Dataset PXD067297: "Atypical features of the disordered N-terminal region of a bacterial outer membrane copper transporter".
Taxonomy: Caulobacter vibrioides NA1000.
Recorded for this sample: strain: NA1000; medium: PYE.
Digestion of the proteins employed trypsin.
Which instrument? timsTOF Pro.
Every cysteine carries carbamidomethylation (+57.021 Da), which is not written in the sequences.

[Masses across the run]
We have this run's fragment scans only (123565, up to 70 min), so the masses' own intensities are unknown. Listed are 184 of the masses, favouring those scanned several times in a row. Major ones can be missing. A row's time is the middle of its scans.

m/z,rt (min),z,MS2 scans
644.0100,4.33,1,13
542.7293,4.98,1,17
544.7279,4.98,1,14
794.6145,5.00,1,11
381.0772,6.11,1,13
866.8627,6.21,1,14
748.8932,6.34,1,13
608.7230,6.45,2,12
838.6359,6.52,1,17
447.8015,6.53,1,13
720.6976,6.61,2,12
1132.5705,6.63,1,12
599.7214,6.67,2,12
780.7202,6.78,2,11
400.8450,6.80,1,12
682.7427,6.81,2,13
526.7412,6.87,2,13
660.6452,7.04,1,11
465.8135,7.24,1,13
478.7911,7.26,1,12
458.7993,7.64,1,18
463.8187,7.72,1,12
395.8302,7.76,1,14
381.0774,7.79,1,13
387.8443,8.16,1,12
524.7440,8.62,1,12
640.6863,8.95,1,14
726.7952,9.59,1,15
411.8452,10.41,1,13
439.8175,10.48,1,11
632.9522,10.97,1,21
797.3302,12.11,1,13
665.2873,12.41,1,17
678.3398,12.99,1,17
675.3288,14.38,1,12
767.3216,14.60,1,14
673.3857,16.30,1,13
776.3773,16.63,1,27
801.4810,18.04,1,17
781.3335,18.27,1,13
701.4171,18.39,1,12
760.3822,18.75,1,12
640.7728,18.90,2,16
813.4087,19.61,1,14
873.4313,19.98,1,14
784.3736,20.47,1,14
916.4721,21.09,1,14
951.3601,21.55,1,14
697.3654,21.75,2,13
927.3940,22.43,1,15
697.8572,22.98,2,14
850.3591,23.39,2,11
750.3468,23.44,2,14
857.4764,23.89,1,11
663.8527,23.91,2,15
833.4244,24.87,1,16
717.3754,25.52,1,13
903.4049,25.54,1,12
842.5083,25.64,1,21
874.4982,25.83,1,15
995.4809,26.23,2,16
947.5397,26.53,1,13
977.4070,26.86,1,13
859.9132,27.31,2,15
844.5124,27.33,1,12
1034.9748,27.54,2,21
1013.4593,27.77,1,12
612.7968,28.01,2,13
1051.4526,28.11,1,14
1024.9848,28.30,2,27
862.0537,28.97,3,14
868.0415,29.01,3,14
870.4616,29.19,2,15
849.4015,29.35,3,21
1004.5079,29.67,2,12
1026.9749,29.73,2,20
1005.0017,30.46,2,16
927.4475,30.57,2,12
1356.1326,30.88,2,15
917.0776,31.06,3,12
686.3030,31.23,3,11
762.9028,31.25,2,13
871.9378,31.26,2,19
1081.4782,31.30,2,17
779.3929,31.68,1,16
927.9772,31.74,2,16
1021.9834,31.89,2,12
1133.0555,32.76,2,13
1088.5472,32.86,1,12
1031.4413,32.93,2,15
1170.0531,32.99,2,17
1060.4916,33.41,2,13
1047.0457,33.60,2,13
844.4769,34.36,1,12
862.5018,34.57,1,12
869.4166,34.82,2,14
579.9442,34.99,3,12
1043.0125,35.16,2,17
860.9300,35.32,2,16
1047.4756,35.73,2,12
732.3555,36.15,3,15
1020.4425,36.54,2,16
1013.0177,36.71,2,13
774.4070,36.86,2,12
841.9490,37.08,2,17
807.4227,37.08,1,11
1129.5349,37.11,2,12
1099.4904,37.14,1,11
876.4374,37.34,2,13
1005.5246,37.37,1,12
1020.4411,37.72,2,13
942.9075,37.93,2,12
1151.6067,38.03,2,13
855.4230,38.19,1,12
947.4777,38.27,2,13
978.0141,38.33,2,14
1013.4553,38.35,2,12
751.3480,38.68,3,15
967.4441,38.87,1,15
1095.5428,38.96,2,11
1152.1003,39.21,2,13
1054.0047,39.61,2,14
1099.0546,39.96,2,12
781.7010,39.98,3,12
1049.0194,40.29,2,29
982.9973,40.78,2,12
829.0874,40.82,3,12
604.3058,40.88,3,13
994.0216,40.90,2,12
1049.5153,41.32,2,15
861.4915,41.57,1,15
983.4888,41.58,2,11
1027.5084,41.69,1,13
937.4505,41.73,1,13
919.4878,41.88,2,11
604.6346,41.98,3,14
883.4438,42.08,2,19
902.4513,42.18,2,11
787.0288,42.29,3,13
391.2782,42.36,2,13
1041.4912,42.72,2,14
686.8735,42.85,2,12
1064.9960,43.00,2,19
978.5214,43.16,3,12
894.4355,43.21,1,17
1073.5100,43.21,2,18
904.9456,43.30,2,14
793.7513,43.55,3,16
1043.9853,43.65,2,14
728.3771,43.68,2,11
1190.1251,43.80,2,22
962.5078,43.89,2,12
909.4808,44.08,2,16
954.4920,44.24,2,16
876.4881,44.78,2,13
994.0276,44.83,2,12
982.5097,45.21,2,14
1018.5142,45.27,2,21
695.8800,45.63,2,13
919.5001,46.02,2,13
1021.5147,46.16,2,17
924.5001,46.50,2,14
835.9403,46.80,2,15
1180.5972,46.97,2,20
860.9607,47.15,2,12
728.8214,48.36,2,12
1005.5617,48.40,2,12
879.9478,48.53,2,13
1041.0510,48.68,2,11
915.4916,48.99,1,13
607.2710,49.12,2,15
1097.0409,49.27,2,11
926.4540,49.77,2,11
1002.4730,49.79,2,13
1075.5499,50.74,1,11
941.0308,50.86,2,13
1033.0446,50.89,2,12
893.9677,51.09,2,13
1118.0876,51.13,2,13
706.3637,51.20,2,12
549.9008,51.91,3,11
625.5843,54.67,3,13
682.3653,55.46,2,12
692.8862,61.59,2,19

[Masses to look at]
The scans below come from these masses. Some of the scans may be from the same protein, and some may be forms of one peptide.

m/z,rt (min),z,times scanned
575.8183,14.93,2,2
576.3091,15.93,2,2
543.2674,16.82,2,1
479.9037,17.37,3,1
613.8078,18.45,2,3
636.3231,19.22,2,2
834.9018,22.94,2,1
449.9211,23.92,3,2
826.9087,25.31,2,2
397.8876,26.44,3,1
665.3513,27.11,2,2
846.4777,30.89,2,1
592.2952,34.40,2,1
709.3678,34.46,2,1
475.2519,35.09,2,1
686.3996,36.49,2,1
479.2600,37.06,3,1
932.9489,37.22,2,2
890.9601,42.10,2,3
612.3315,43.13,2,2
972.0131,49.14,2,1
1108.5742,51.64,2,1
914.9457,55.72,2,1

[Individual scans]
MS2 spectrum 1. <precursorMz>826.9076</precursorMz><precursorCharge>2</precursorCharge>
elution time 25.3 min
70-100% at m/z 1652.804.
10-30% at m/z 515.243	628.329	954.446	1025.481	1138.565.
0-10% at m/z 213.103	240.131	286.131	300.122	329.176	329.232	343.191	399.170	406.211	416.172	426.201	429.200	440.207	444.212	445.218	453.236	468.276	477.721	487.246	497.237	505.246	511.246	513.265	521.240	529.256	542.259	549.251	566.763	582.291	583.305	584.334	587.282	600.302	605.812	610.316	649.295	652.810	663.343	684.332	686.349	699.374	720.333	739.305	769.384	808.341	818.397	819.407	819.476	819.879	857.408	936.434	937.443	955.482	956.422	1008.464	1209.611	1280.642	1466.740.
Best hit: DAVSAALAPHAQDGMAK (very high)
Fragment assignments: 406.211 y4, 426.201 b5-H2O, 429.200 y8(2+), 444.212 b5, 477.721 y9(2+), 497.237 b6-H2O, 515.243 b6, 521.240 y5, 610.316 b7-H2O, 628.329 b7, 649.295 y6, 652.810 b14(2+), 684.332 y14(2+), 699.374 b8, 720.333 y7, 769.384 y16(2+), 818.397 p-NH3(2+), 936.434 y9-H2O, 954.446 y9, 1008.464 y10-NH3, 1025.481 y10, 1138.565 y11, 1209.611 y12, 1280.642 y13, 1466.740 y15, 1652.804 p

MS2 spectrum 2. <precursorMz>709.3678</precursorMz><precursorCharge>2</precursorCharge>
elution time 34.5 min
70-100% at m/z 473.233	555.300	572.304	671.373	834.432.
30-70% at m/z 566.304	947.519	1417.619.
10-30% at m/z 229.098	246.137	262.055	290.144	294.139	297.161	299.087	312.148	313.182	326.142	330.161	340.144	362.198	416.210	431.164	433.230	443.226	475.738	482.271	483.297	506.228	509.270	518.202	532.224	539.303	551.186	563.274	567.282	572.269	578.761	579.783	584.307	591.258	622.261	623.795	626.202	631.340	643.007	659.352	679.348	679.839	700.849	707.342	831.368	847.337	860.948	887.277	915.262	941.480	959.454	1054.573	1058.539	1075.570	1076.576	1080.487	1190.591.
Best hit: GGLDQIYVVGPDGK (very high)
Fragment assignments: 416.210 y4, 473.233 y5, 566.304 b6-H2O, 567.282 b6-NH3, 572.304 y6, 584.307 b6, 671.373 y7, 700.849 p-NH3(2+), 834.432 y8, 947.519 y9, 1058.539 y10-NH3, 1075.570 y10, 1076.576 y10 M+1, 1190.591 y11

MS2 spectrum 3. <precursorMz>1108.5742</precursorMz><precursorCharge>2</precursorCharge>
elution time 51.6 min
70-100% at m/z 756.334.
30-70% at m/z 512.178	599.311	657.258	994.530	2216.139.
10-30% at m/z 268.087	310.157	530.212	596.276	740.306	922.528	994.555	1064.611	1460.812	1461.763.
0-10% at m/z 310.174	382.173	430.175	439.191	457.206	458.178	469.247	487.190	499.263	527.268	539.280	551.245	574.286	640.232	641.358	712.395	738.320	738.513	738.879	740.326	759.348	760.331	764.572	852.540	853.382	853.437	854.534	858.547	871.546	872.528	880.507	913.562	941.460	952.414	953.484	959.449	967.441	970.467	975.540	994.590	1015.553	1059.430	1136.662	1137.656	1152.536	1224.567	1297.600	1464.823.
Best hit: DNPMAQVPLDAAAPILPETPR (high)
Fragment assignments: 430.175 a4, 458.178 b4, 512.178 b5-NH3, 539.280 int. PLDAAA, 599.311 y5, 640.232 b6-NH3, 657.258 b6, 712.395 y6, 738.320 b7-H2O, 756.334 b7, 853.382 b8, 922.528 y8, 1064.611 y10, 1152.536 b11, 1460.812 y14, 2216.139 p

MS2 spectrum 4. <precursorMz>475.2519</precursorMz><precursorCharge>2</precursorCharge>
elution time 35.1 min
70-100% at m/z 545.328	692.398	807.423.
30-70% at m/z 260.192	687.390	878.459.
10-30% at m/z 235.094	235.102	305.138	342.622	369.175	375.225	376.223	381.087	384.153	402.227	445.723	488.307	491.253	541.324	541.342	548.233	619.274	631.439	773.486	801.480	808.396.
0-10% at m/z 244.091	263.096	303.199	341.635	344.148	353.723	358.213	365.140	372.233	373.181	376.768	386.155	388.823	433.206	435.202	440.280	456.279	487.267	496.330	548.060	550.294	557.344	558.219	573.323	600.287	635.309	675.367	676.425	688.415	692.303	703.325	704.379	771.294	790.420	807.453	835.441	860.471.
Best hit: AADFGLDLK (very high)
Fragment assignments: 375.225 y3, 433.206 int. DFGL, 488.307 y4, 545.328 y5, 675.367 y6-NH3, 692.398 y6, 807.423 y7, 878.459 y8

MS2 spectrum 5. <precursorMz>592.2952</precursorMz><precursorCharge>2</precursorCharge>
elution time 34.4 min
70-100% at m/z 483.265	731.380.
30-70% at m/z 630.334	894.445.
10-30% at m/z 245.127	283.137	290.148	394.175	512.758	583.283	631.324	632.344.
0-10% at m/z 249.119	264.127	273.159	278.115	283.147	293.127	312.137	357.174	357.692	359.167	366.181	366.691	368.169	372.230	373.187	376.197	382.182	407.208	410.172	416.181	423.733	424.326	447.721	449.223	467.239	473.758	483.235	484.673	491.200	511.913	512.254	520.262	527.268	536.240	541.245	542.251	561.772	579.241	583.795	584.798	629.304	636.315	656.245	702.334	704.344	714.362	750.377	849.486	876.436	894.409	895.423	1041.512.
Best hit: AAFYTFPNPR (very high)
Fragment assignments: 245.127 int. FP, 290.148 b3, 359.167 int. FPN, 447.721 y7(2+), 483.265 y4, 512.254 y8-H2O(2+), 630.334 y5, 731.380 y6, 876.436 y7-H2O, 894.409 b8-H2O, 894.445 y7, 1041.512 y8

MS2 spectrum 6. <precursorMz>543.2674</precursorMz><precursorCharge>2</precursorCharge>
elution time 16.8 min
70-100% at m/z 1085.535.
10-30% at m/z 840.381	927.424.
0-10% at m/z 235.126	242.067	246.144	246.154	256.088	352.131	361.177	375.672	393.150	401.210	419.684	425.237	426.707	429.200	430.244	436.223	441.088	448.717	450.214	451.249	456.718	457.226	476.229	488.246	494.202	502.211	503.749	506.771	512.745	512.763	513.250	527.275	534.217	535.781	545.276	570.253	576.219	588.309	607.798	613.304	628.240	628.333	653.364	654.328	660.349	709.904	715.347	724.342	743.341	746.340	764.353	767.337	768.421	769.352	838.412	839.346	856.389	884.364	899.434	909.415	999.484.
Best hit: no reliable match

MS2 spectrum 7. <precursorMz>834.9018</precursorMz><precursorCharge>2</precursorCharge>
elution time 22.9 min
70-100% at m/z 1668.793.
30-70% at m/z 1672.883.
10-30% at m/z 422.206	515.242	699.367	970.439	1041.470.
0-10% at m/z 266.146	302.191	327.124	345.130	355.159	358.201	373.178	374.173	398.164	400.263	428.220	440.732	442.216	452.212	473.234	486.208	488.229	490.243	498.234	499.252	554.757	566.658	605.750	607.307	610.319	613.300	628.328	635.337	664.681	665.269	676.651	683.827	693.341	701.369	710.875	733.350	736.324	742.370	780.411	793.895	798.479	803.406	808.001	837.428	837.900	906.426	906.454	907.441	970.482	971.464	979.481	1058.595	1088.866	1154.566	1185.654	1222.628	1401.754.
Relative to scan 1, this peptide measures about 15.99 Da heavier. The peaks in common include that scan's b6, b7 and b8. Shifted by that mass: scan 1's y4 to 422.206, y7 to 736.324, y9 to 970.439, y10 to 1041.470, y11 to 1154.566.
Best hit: DAVSAALAPHAQDGM[+15.9949]AK (high)
Fragment assignments: 355.159 b4-H2O, 373.178 b4, 422.206 y4, 473.234 y5-CH4SO, 515.242 b6, 610.319 b7-H2O, 613.300 y12(2+), 628.328 b7, 683.827 y14-NH3(2+), 699.367 b8, 733.350 y15-NH3(2+), 736.324 y7, 970.439 y9, 1041.470 y10, 1154.566 y11, 1668.793 p

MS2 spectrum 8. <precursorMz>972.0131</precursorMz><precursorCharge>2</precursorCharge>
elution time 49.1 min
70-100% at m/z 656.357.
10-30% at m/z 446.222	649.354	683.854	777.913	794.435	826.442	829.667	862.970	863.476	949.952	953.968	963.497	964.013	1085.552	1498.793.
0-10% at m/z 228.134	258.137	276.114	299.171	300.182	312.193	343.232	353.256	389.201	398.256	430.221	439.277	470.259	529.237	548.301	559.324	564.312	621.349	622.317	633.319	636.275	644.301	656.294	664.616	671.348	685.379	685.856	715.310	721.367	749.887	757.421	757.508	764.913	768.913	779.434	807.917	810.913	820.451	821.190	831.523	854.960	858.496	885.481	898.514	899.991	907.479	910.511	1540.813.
Best hit: IAYTSLLHADTTPIGLGAE (moderate)
Fragment assignments: 228.134 int. GLG, 276.114 y3, 299.171 int. GLGA, 389.201 y4, 446.222 y5, 649.354 b6, 656.357 y7, 683.854 b13-H2O(2+), 757.421 y8, 768.913 b15-H2O(2+), 777.913 b15(2+), 862.970 b17(2+), 863.476 b17(2+) M+1, 963.497 p-NH3(2+), 1085.552 b10

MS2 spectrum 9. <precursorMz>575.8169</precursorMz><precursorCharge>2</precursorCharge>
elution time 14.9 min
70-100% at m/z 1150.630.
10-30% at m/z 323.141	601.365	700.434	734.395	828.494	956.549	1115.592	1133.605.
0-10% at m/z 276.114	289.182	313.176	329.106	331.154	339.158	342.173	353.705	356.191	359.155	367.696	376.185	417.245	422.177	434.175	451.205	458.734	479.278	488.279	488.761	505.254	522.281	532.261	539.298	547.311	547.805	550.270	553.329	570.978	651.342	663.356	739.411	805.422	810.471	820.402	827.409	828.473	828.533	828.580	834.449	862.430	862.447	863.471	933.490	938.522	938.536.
Best hit: GHQQVIAQAAK (very high)
Fragment assignments: 289.182 y3, 323.141 b3, 356.191 int. QQV, 367.696 b7(2+), 417.245 y4, 434.175 b4-NH3, 451.205 b4, 458.734 b9-NH3(2+), 488.279 y5, 522.281 a5, 532.261 b5-H2O, 547.311 y10(2+), 550.270 b5, 601.365 y6, 663.356 b6, 700.434 y7, 734.395 b7, 828.494 y8, 862.447 b8, 933.490 b9, 956.549 y9, 1150.630 p

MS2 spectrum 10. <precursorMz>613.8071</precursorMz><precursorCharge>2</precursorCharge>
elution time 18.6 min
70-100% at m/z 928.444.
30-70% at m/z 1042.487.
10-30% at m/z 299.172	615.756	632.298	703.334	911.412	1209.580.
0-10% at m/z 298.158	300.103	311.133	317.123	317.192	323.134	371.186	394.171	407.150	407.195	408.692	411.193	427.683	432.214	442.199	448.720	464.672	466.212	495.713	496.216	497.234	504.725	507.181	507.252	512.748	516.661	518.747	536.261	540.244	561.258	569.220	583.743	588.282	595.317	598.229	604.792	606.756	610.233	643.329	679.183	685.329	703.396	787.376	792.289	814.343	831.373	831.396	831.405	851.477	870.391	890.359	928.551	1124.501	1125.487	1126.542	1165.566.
Best hit: LANPQAAEDAAR (very high)
Fragment assignments: 299.172 b3, 317.192 y3, 407.195 y8-H2O(2+), 432.214 y4, 497.234 int. PQAAE, 507.252 b5-NH3, 512.748 y10-H2O(2+), 561.258 y5, 595.317 b6, 632.298 y6, 685.329 y7-H2O, 703.334 y7, 831.396 y8, 911.412 y9-NH3, 928.444 y9, 1042.487 y10

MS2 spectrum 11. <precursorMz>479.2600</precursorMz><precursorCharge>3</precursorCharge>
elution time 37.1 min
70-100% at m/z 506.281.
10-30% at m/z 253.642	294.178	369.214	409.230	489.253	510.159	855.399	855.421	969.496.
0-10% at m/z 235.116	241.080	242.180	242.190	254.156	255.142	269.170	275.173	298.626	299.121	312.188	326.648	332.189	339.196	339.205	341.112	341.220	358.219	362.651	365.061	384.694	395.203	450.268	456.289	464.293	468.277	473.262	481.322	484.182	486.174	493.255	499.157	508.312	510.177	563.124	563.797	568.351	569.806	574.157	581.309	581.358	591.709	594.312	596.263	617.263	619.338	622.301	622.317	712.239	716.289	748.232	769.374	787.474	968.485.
Best hit: TPLGVISFDPHPR (very high)
Fragment assignments: 235.116 int. PH, 253.642 y4(2+), 255.142 y2-NH3, 294.178 b3-H2O, 312.188 b3, 369.214 b4, 384.694 y6(2+), 409.230 y3, 450.268 b5-H2O, 468.277 b5, 473.262 p-H2O(3+), 489.253 y4-NH3, 506.281 y4, 581.358 b6, 619.338 y11(2+), 622.317 b12-H2O(2+), 855.421 y7, 968.485 y8

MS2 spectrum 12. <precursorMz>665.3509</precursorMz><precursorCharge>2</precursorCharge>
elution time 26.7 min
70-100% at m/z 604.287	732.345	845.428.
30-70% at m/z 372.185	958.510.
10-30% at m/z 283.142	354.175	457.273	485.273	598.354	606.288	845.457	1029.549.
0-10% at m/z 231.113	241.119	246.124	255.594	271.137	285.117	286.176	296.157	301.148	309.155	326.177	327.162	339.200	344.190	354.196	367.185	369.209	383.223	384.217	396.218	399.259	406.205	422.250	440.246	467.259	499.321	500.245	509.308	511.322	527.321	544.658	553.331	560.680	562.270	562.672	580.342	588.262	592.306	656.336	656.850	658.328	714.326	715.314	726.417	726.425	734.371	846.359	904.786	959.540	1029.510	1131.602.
Best hit: AGATAIIQPGGSMR (high)
Fragment assignments: 283.142 b4-H2O, 286.176 int. TAI, 301.148 b4, 339.200 int. IQP, 344.190 a5, 354.175 b5-H2O, 372.185 b5, 399.259 int. TAII, 457.273 a6, 467.259 b6-H2O, 485.273 b6, 580.342 b7-H2O, 598.354 b7, 604.287 y6, 656.336 p-H2O(2+), 714.326 y7-H2O, 715.314 y7-NH3, 726.417 b8, 732.345 y7, 845.428 y8, 958.510 y9, 1029.549 y10

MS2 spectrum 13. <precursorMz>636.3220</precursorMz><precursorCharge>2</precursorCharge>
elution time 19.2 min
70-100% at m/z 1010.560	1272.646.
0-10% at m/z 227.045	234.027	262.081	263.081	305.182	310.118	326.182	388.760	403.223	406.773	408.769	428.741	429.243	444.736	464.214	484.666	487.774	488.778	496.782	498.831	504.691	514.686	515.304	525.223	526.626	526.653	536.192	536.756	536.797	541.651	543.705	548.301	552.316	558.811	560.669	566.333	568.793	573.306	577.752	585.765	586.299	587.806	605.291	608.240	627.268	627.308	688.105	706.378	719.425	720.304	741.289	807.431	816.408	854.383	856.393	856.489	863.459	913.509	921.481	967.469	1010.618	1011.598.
Best hit: TCPGHSTLLTGK (very high)
Fragment assignments: 262.081 b2, 305.182 y3, 428.741 y8(2+), 429.243 y8(2+) M+1, 496.782 y10-H2O(2+), 627.308 p-H2O(2+), 719.425 y7, 741.289 b7, 854.383 b8, 856.489 y8, 913.509 y9, 967.469 b9, 1010.560 y10

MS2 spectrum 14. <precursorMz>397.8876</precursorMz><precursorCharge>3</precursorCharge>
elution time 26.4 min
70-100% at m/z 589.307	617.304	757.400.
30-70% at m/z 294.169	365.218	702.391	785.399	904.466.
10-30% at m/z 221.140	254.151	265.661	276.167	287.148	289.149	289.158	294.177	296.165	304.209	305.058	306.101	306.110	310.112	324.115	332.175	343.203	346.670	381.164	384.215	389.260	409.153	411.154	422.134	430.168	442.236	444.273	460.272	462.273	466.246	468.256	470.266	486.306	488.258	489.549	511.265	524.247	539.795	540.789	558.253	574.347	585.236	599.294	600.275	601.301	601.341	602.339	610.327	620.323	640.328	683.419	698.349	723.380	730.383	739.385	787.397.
Best hit: LFRPSEPAFK (very high)
Fragment assignments: 294.177 y2, 296.165 y5(2+), 365.218 y3, 389.260 a3, 462.273 y4, 466.246 y8(2+), 539.795 y9(2+), 601.341 b5, 702.391 a6, 730.383 b6, 757.400 y7-H2O

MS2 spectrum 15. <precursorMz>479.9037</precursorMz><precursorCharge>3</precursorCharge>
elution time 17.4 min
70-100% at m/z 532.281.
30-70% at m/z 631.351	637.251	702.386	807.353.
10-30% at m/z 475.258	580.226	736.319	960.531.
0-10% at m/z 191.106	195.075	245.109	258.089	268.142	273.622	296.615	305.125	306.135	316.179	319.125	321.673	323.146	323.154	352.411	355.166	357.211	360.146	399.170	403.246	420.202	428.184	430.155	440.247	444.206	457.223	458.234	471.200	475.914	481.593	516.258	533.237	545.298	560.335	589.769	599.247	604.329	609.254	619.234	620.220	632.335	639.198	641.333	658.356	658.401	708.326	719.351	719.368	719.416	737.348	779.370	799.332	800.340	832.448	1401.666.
Best hit: HANPCGVAVGATQR (very high)
Fragment assignments: 258.089 int. PC, 316.179 y6(2+), 319.125 b6(2+), 323.146 b3, 360.146 b7-NH3(2+), 420.202 b4, 458.234 y4-NH3, 475.258 y4, 532.281 y5, 580.226 b5, 609.254 a6, 619.234 b6-H2O, 620.220 b6-NH3, 631.351 y6, 637.251 b6, 702.386 y7, 708.326 a7, 719.351 p(2+), 736.319 b7, 807.353 b8

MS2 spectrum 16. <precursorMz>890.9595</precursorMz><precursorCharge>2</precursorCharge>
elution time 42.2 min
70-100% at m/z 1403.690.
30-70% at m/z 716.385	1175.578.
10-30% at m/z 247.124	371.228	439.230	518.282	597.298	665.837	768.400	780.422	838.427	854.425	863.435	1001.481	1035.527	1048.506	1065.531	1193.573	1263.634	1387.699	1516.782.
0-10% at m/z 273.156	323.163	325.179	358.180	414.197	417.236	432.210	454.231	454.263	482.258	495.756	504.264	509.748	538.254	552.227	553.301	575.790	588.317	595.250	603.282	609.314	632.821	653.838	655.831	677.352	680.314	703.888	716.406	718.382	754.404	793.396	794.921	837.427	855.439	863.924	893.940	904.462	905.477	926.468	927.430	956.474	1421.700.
Best hit: EVPGVANLGNNPTTGLVE (high)
Fragment assignments: 247.124 y2, 371.228 int. TGLV, 414.197 int. NPTT, 417.236 y4, 439.230 int. PGVAN, 454.263 a5, 482.258 b5, 518.282 y5, 553.301 b6, 716.385 y7, 780.422 b8, 926.468 y9-H2O, 927.430 y9-NH3, 1001.481 y10, 1048.506 b11-NH3, 1065.531 b11, 1263.634 b13, 1403.690 b15-H2O, 1421.700 b15, 1516.782 b16-H2O

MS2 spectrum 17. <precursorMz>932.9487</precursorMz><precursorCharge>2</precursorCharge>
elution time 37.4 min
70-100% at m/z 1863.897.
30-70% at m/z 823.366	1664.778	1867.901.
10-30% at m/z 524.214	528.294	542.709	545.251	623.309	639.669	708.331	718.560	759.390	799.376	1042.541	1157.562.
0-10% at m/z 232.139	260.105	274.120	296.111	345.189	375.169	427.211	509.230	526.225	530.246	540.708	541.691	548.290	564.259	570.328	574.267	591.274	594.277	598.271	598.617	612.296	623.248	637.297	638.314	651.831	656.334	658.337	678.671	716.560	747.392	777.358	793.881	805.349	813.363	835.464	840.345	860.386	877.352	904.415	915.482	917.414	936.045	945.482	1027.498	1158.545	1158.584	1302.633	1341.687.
Best hit: TVYCLADPSVTLADDPK (very high)
Fragment assignments: 524.214 b4, 545.251 y5, 637.297 b5, 658.337 y6, 708.331 b6, 759.390 y7, 805.349 b7-H2O, 823.366 b7, 945.482 y9, 1042.541 y10, 1157.562 y11, 1302.633 b12-H2O, 1341.687 y13, 1664.778 y15

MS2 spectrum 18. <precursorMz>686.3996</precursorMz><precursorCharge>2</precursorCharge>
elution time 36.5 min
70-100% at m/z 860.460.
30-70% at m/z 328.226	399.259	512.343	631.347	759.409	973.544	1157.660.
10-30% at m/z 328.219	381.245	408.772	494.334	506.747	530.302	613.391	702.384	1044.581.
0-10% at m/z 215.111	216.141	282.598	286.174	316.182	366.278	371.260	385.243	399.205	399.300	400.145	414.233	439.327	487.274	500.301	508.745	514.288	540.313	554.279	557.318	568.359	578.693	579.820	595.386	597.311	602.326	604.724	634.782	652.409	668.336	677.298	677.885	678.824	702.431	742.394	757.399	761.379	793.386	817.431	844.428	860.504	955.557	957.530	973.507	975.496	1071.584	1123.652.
Best hit: TIIAITGATGQLGR (very high)
Fragment assignments: 215.111 y2-NH3, 286.174 int. AIT, 328.226 b3, 381.245 b4-H2O, 399.259 b4, 487.274 y10(2+), 494.334 b5-H2O, 512.343 b5, 514.288 y11-NH3(2+), 530.302 y5, 595.386 b6-H2O, 613.391 b6, 631.347 y6, 652.409 b7-H2O, 677.885 p-NH3(2+), 702.384 y7, 742.394 y8-NH3, 759.409 y8, 860.460 y9, 973.544 y10, 1044.581 y11, 1123.652 b12-NH3, 1157.660 y12

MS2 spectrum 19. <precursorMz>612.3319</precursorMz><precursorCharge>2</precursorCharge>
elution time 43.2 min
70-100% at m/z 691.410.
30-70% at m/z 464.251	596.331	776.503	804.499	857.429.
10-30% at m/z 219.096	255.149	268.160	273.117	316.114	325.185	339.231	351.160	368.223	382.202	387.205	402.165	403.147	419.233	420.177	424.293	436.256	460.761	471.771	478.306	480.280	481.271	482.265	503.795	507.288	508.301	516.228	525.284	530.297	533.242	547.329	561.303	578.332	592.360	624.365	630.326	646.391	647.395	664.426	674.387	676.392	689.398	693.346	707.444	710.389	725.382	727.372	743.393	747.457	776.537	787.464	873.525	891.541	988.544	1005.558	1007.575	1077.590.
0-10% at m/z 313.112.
Best hit: VGPLNPILSNAE (very high)
Fragment assignments: 219.096 y2, 273.117 int. SNA, 316.114 y3-NH3, 325.185 int. PLN, 402.165 y4-H2O, 403.147 y4-NH3, 420.177 y4, 464.251 b5-NH3, 481.271 b5, 516.228 y5-NH3, 561.303 b6-NH3, 578.332 b6, 674.387 b7-NH3, 691.410 b7, 725.382 y7-H2O, 743.393 y7, 776.503 a8, 787.464 b8-NH3, 804.499 b8, 857.429 y8, 873.525 b9-H2O, 891.541 b9, 988.544 b10-NH3, 1005.558 b10

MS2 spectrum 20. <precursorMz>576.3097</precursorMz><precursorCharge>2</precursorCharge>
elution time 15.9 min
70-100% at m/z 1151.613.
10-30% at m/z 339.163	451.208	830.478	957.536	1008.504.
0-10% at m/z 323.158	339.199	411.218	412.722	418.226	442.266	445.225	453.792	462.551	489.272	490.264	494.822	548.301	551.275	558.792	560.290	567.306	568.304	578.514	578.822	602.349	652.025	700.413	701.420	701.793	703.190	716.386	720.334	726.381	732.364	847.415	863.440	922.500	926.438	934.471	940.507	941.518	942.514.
Compared with scan 9, the neutral mass is about 0.99 Da heavier. Recurring here: scan 9's b4. Shifted by that mass: that scan's b8 to 863.440, b9 to 934.471, y4 to 418.226, y5 to 489.272, y6 to 602.349.
Best hit: GHQQVIAQ[+0.9840]AAK (very high)
Fragment assignments: 418.226 y4, 451.208 b4, 489.272 y5, 567.306 p-H2O(2+), 602.349 y6, 701.420 y7, 716.386 b7-H2O, 863.440 b8, 934.471 b9, 940.507 y9-NH3, 941.518 y9-NH3 M+1, 957.536 y9, 1151.613 p

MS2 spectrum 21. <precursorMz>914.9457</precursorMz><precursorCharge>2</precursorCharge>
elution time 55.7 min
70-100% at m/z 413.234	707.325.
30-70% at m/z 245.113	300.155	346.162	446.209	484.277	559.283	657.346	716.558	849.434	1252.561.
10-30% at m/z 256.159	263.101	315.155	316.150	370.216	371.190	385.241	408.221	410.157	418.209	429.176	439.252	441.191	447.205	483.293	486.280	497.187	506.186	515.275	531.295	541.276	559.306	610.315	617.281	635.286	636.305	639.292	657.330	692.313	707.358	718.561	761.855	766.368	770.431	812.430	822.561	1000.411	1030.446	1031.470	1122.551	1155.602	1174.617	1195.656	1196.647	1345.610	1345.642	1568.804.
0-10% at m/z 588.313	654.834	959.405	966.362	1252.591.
Best hit: DIAIAPLDDPTPISFDE (high)
Fragment assignments: 300.155 b3, 385.241 a4, 410.157 y3, 413.234 b4, 484.277 b5, 497.187 y4, 707.325 y6, 1122.551 b11, 1345.610 y12

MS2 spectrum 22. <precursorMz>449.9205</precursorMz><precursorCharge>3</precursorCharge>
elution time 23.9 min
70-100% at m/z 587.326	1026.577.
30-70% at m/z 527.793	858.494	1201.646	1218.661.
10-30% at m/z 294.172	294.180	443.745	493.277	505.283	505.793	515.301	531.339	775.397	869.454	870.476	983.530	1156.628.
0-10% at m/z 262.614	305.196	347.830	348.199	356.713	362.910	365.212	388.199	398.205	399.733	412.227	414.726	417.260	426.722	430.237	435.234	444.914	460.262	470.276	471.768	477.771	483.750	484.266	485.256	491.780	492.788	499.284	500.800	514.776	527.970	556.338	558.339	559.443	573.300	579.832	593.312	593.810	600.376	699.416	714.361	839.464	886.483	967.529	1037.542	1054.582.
Relative to scan 14, this peptide measures about 156.10 Da heavier. Shared peaks include scan 14's y2 and y3. Shifted by that mass: that scan's b6 to 886.483 (b7 here).
Best hit: RLFRPSEPAFK (very high)
Fragment assignments: 294.180 y2, 365.212 y3, 388.199 y7(2+), 417.260 b3, 435.234 b7-NH3(2+), 443.745 b7(2+), 527.793 b9(2+), 556.338 b4-NH3, 573.300 y5-H2O, 587.326 y10-H2O(2+), 775.397 y7, 858.494 a7, 869.454 b7-NH3, 886.483 b7, 983.530 b8, 1026.577 a9, 1037.542 b9-NH3, 1054.582 b9, 1201.646 b10

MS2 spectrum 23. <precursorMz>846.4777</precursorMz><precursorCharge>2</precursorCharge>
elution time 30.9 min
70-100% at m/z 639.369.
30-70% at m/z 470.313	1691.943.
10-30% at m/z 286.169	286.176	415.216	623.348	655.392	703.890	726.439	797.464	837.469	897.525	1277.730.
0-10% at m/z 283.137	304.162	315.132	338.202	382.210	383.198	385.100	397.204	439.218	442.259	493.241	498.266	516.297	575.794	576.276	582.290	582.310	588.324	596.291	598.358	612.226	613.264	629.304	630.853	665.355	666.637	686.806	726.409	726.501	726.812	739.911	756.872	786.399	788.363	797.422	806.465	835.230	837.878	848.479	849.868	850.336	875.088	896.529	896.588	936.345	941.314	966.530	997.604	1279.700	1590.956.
Best hit: TLAEPGQVVAAGQPVVR (very high)
Fragment assignments: 286.176 b3, 382.210 int. PGQV, 397.204 b4-H2O, 415.216 b4, 470.313 y4, 598.358 y5, 630.853 y13-NH3(2+), 639.369 y13(2+), 655.392 y6, 703.890 y14(2+), 726.439 y7, 797.464 y8, 837.469 p-H2O(2+), 896.529 y9, 966.530 b10, 1277.730 y13, 1691.943 p

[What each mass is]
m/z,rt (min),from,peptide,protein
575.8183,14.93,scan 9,GHQQVIAQAAK,Riboflavin biosynthesis protein (A0A0H3C659)
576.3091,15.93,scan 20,GHQQVIAQ[+0.9840]AAK,Riboflavin biosynthesis protein (A0A0H3C659)
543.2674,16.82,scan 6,unlabelled,-
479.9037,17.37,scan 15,HANPCGVAVGATQR,purH
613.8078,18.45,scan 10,LANPQAAEDAAR,SIMPL family protein (A0A0H3CAI1)
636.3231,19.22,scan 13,TCPGHSTLLTGK,Alkaline phosphatase (A0A0H3CCE1)
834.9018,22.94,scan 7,DAVSAALAPHAQDGM[+15.9949]AK,Methyltransferase (A0A0H3CDJ7)
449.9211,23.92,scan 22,RLFRPSEPAFK,Riboflavin biosynthesis protein (A0A0H3C659)
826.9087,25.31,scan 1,DAVSAALAPHAQDGMAK,Methyltransferase (A0A0H3CDJ7)
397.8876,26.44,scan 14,LFRPSEPAFK,Riboflavin biosynthesis protein (A0A0H3C659)
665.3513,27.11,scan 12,AGATAIIQPGGSMR,purH
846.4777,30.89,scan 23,TLAEPGQVVAAGQPVVR,Periplasmic multidrug efflux lipoprotein (A0A0H3C8Z7)
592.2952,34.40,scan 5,AAFYTFPNPR,purH
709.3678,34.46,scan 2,GGLDQIYVVGPDGK,Alkaline phosphatase (A0A0H3CCE1)
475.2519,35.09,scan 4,AADFGLDLK,purH
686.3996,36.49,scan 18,TIIAITGATGQLGR,Triphenylmethane reductase (TMR)-like protein (A0A0H3CDD8)
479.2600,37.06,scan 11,TPLGVISFDPHPR,Riboflavin biosynthesis protein (A0A0H3C659)
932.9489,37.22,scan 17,TVYCLADPSVTLADDPK,Alkaline phosphatase (A0A0H3CCE1)
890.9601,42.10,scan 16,EVPGVANLGNNPTTGLVE,Riboflavin biosynthesis protein (A0A0H3C659)
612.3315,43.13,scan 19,VGPLNPILSNAE,Methyltransferase (A0A0H3CDJ7)
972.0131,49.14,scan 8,IAYTSLLHADTTPIGLGAE (uncertain),"Triphenylmethane reductase (TMR)-like protein (A0A0H3CDD8), if the peptide is right"
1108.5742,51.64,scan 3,DNPMAQVPLDAAAPILPETPR,Methyltransferase (A0A0H3CDJ7)
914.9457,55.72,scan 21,DIAIAPLDDPTPISFDE,Methyltransferase (A0A0H3CDJ7)

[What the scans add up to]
- Scans 1, 3, 7, 19 and 21: 4 peptides of Methyltransferase (CCNA_03610, A0A0H3CDJ7). These scans cover residues 156-176, 204-220, 228-239 and 248-264 of its 276 residues.
- Scans 2, 13 and 17: 3 peptides of Alkaline phosphatase (CCNA_02545, A0A0H3CCE1). These scans cover residues 71-82, 102-118 and 395-408 of its 557 residues.
- Scans 4, 5, 12 and 15: 4 peptides of Bifunctional purine biosynthesis protein PurH (purH, Q9ABY4). These scans cover residues 234-243, 288-301, 461-469 and 491-504 of its 529 residues.
- Scans 9, 11, 14, 16, 20 and 22: 5 peptides of Riboflavin biosynthesis protein (CCNA_00740, A0A0H3C659). These scans cover residues 32-42, 49-72 and 238-255 of its 313 residues.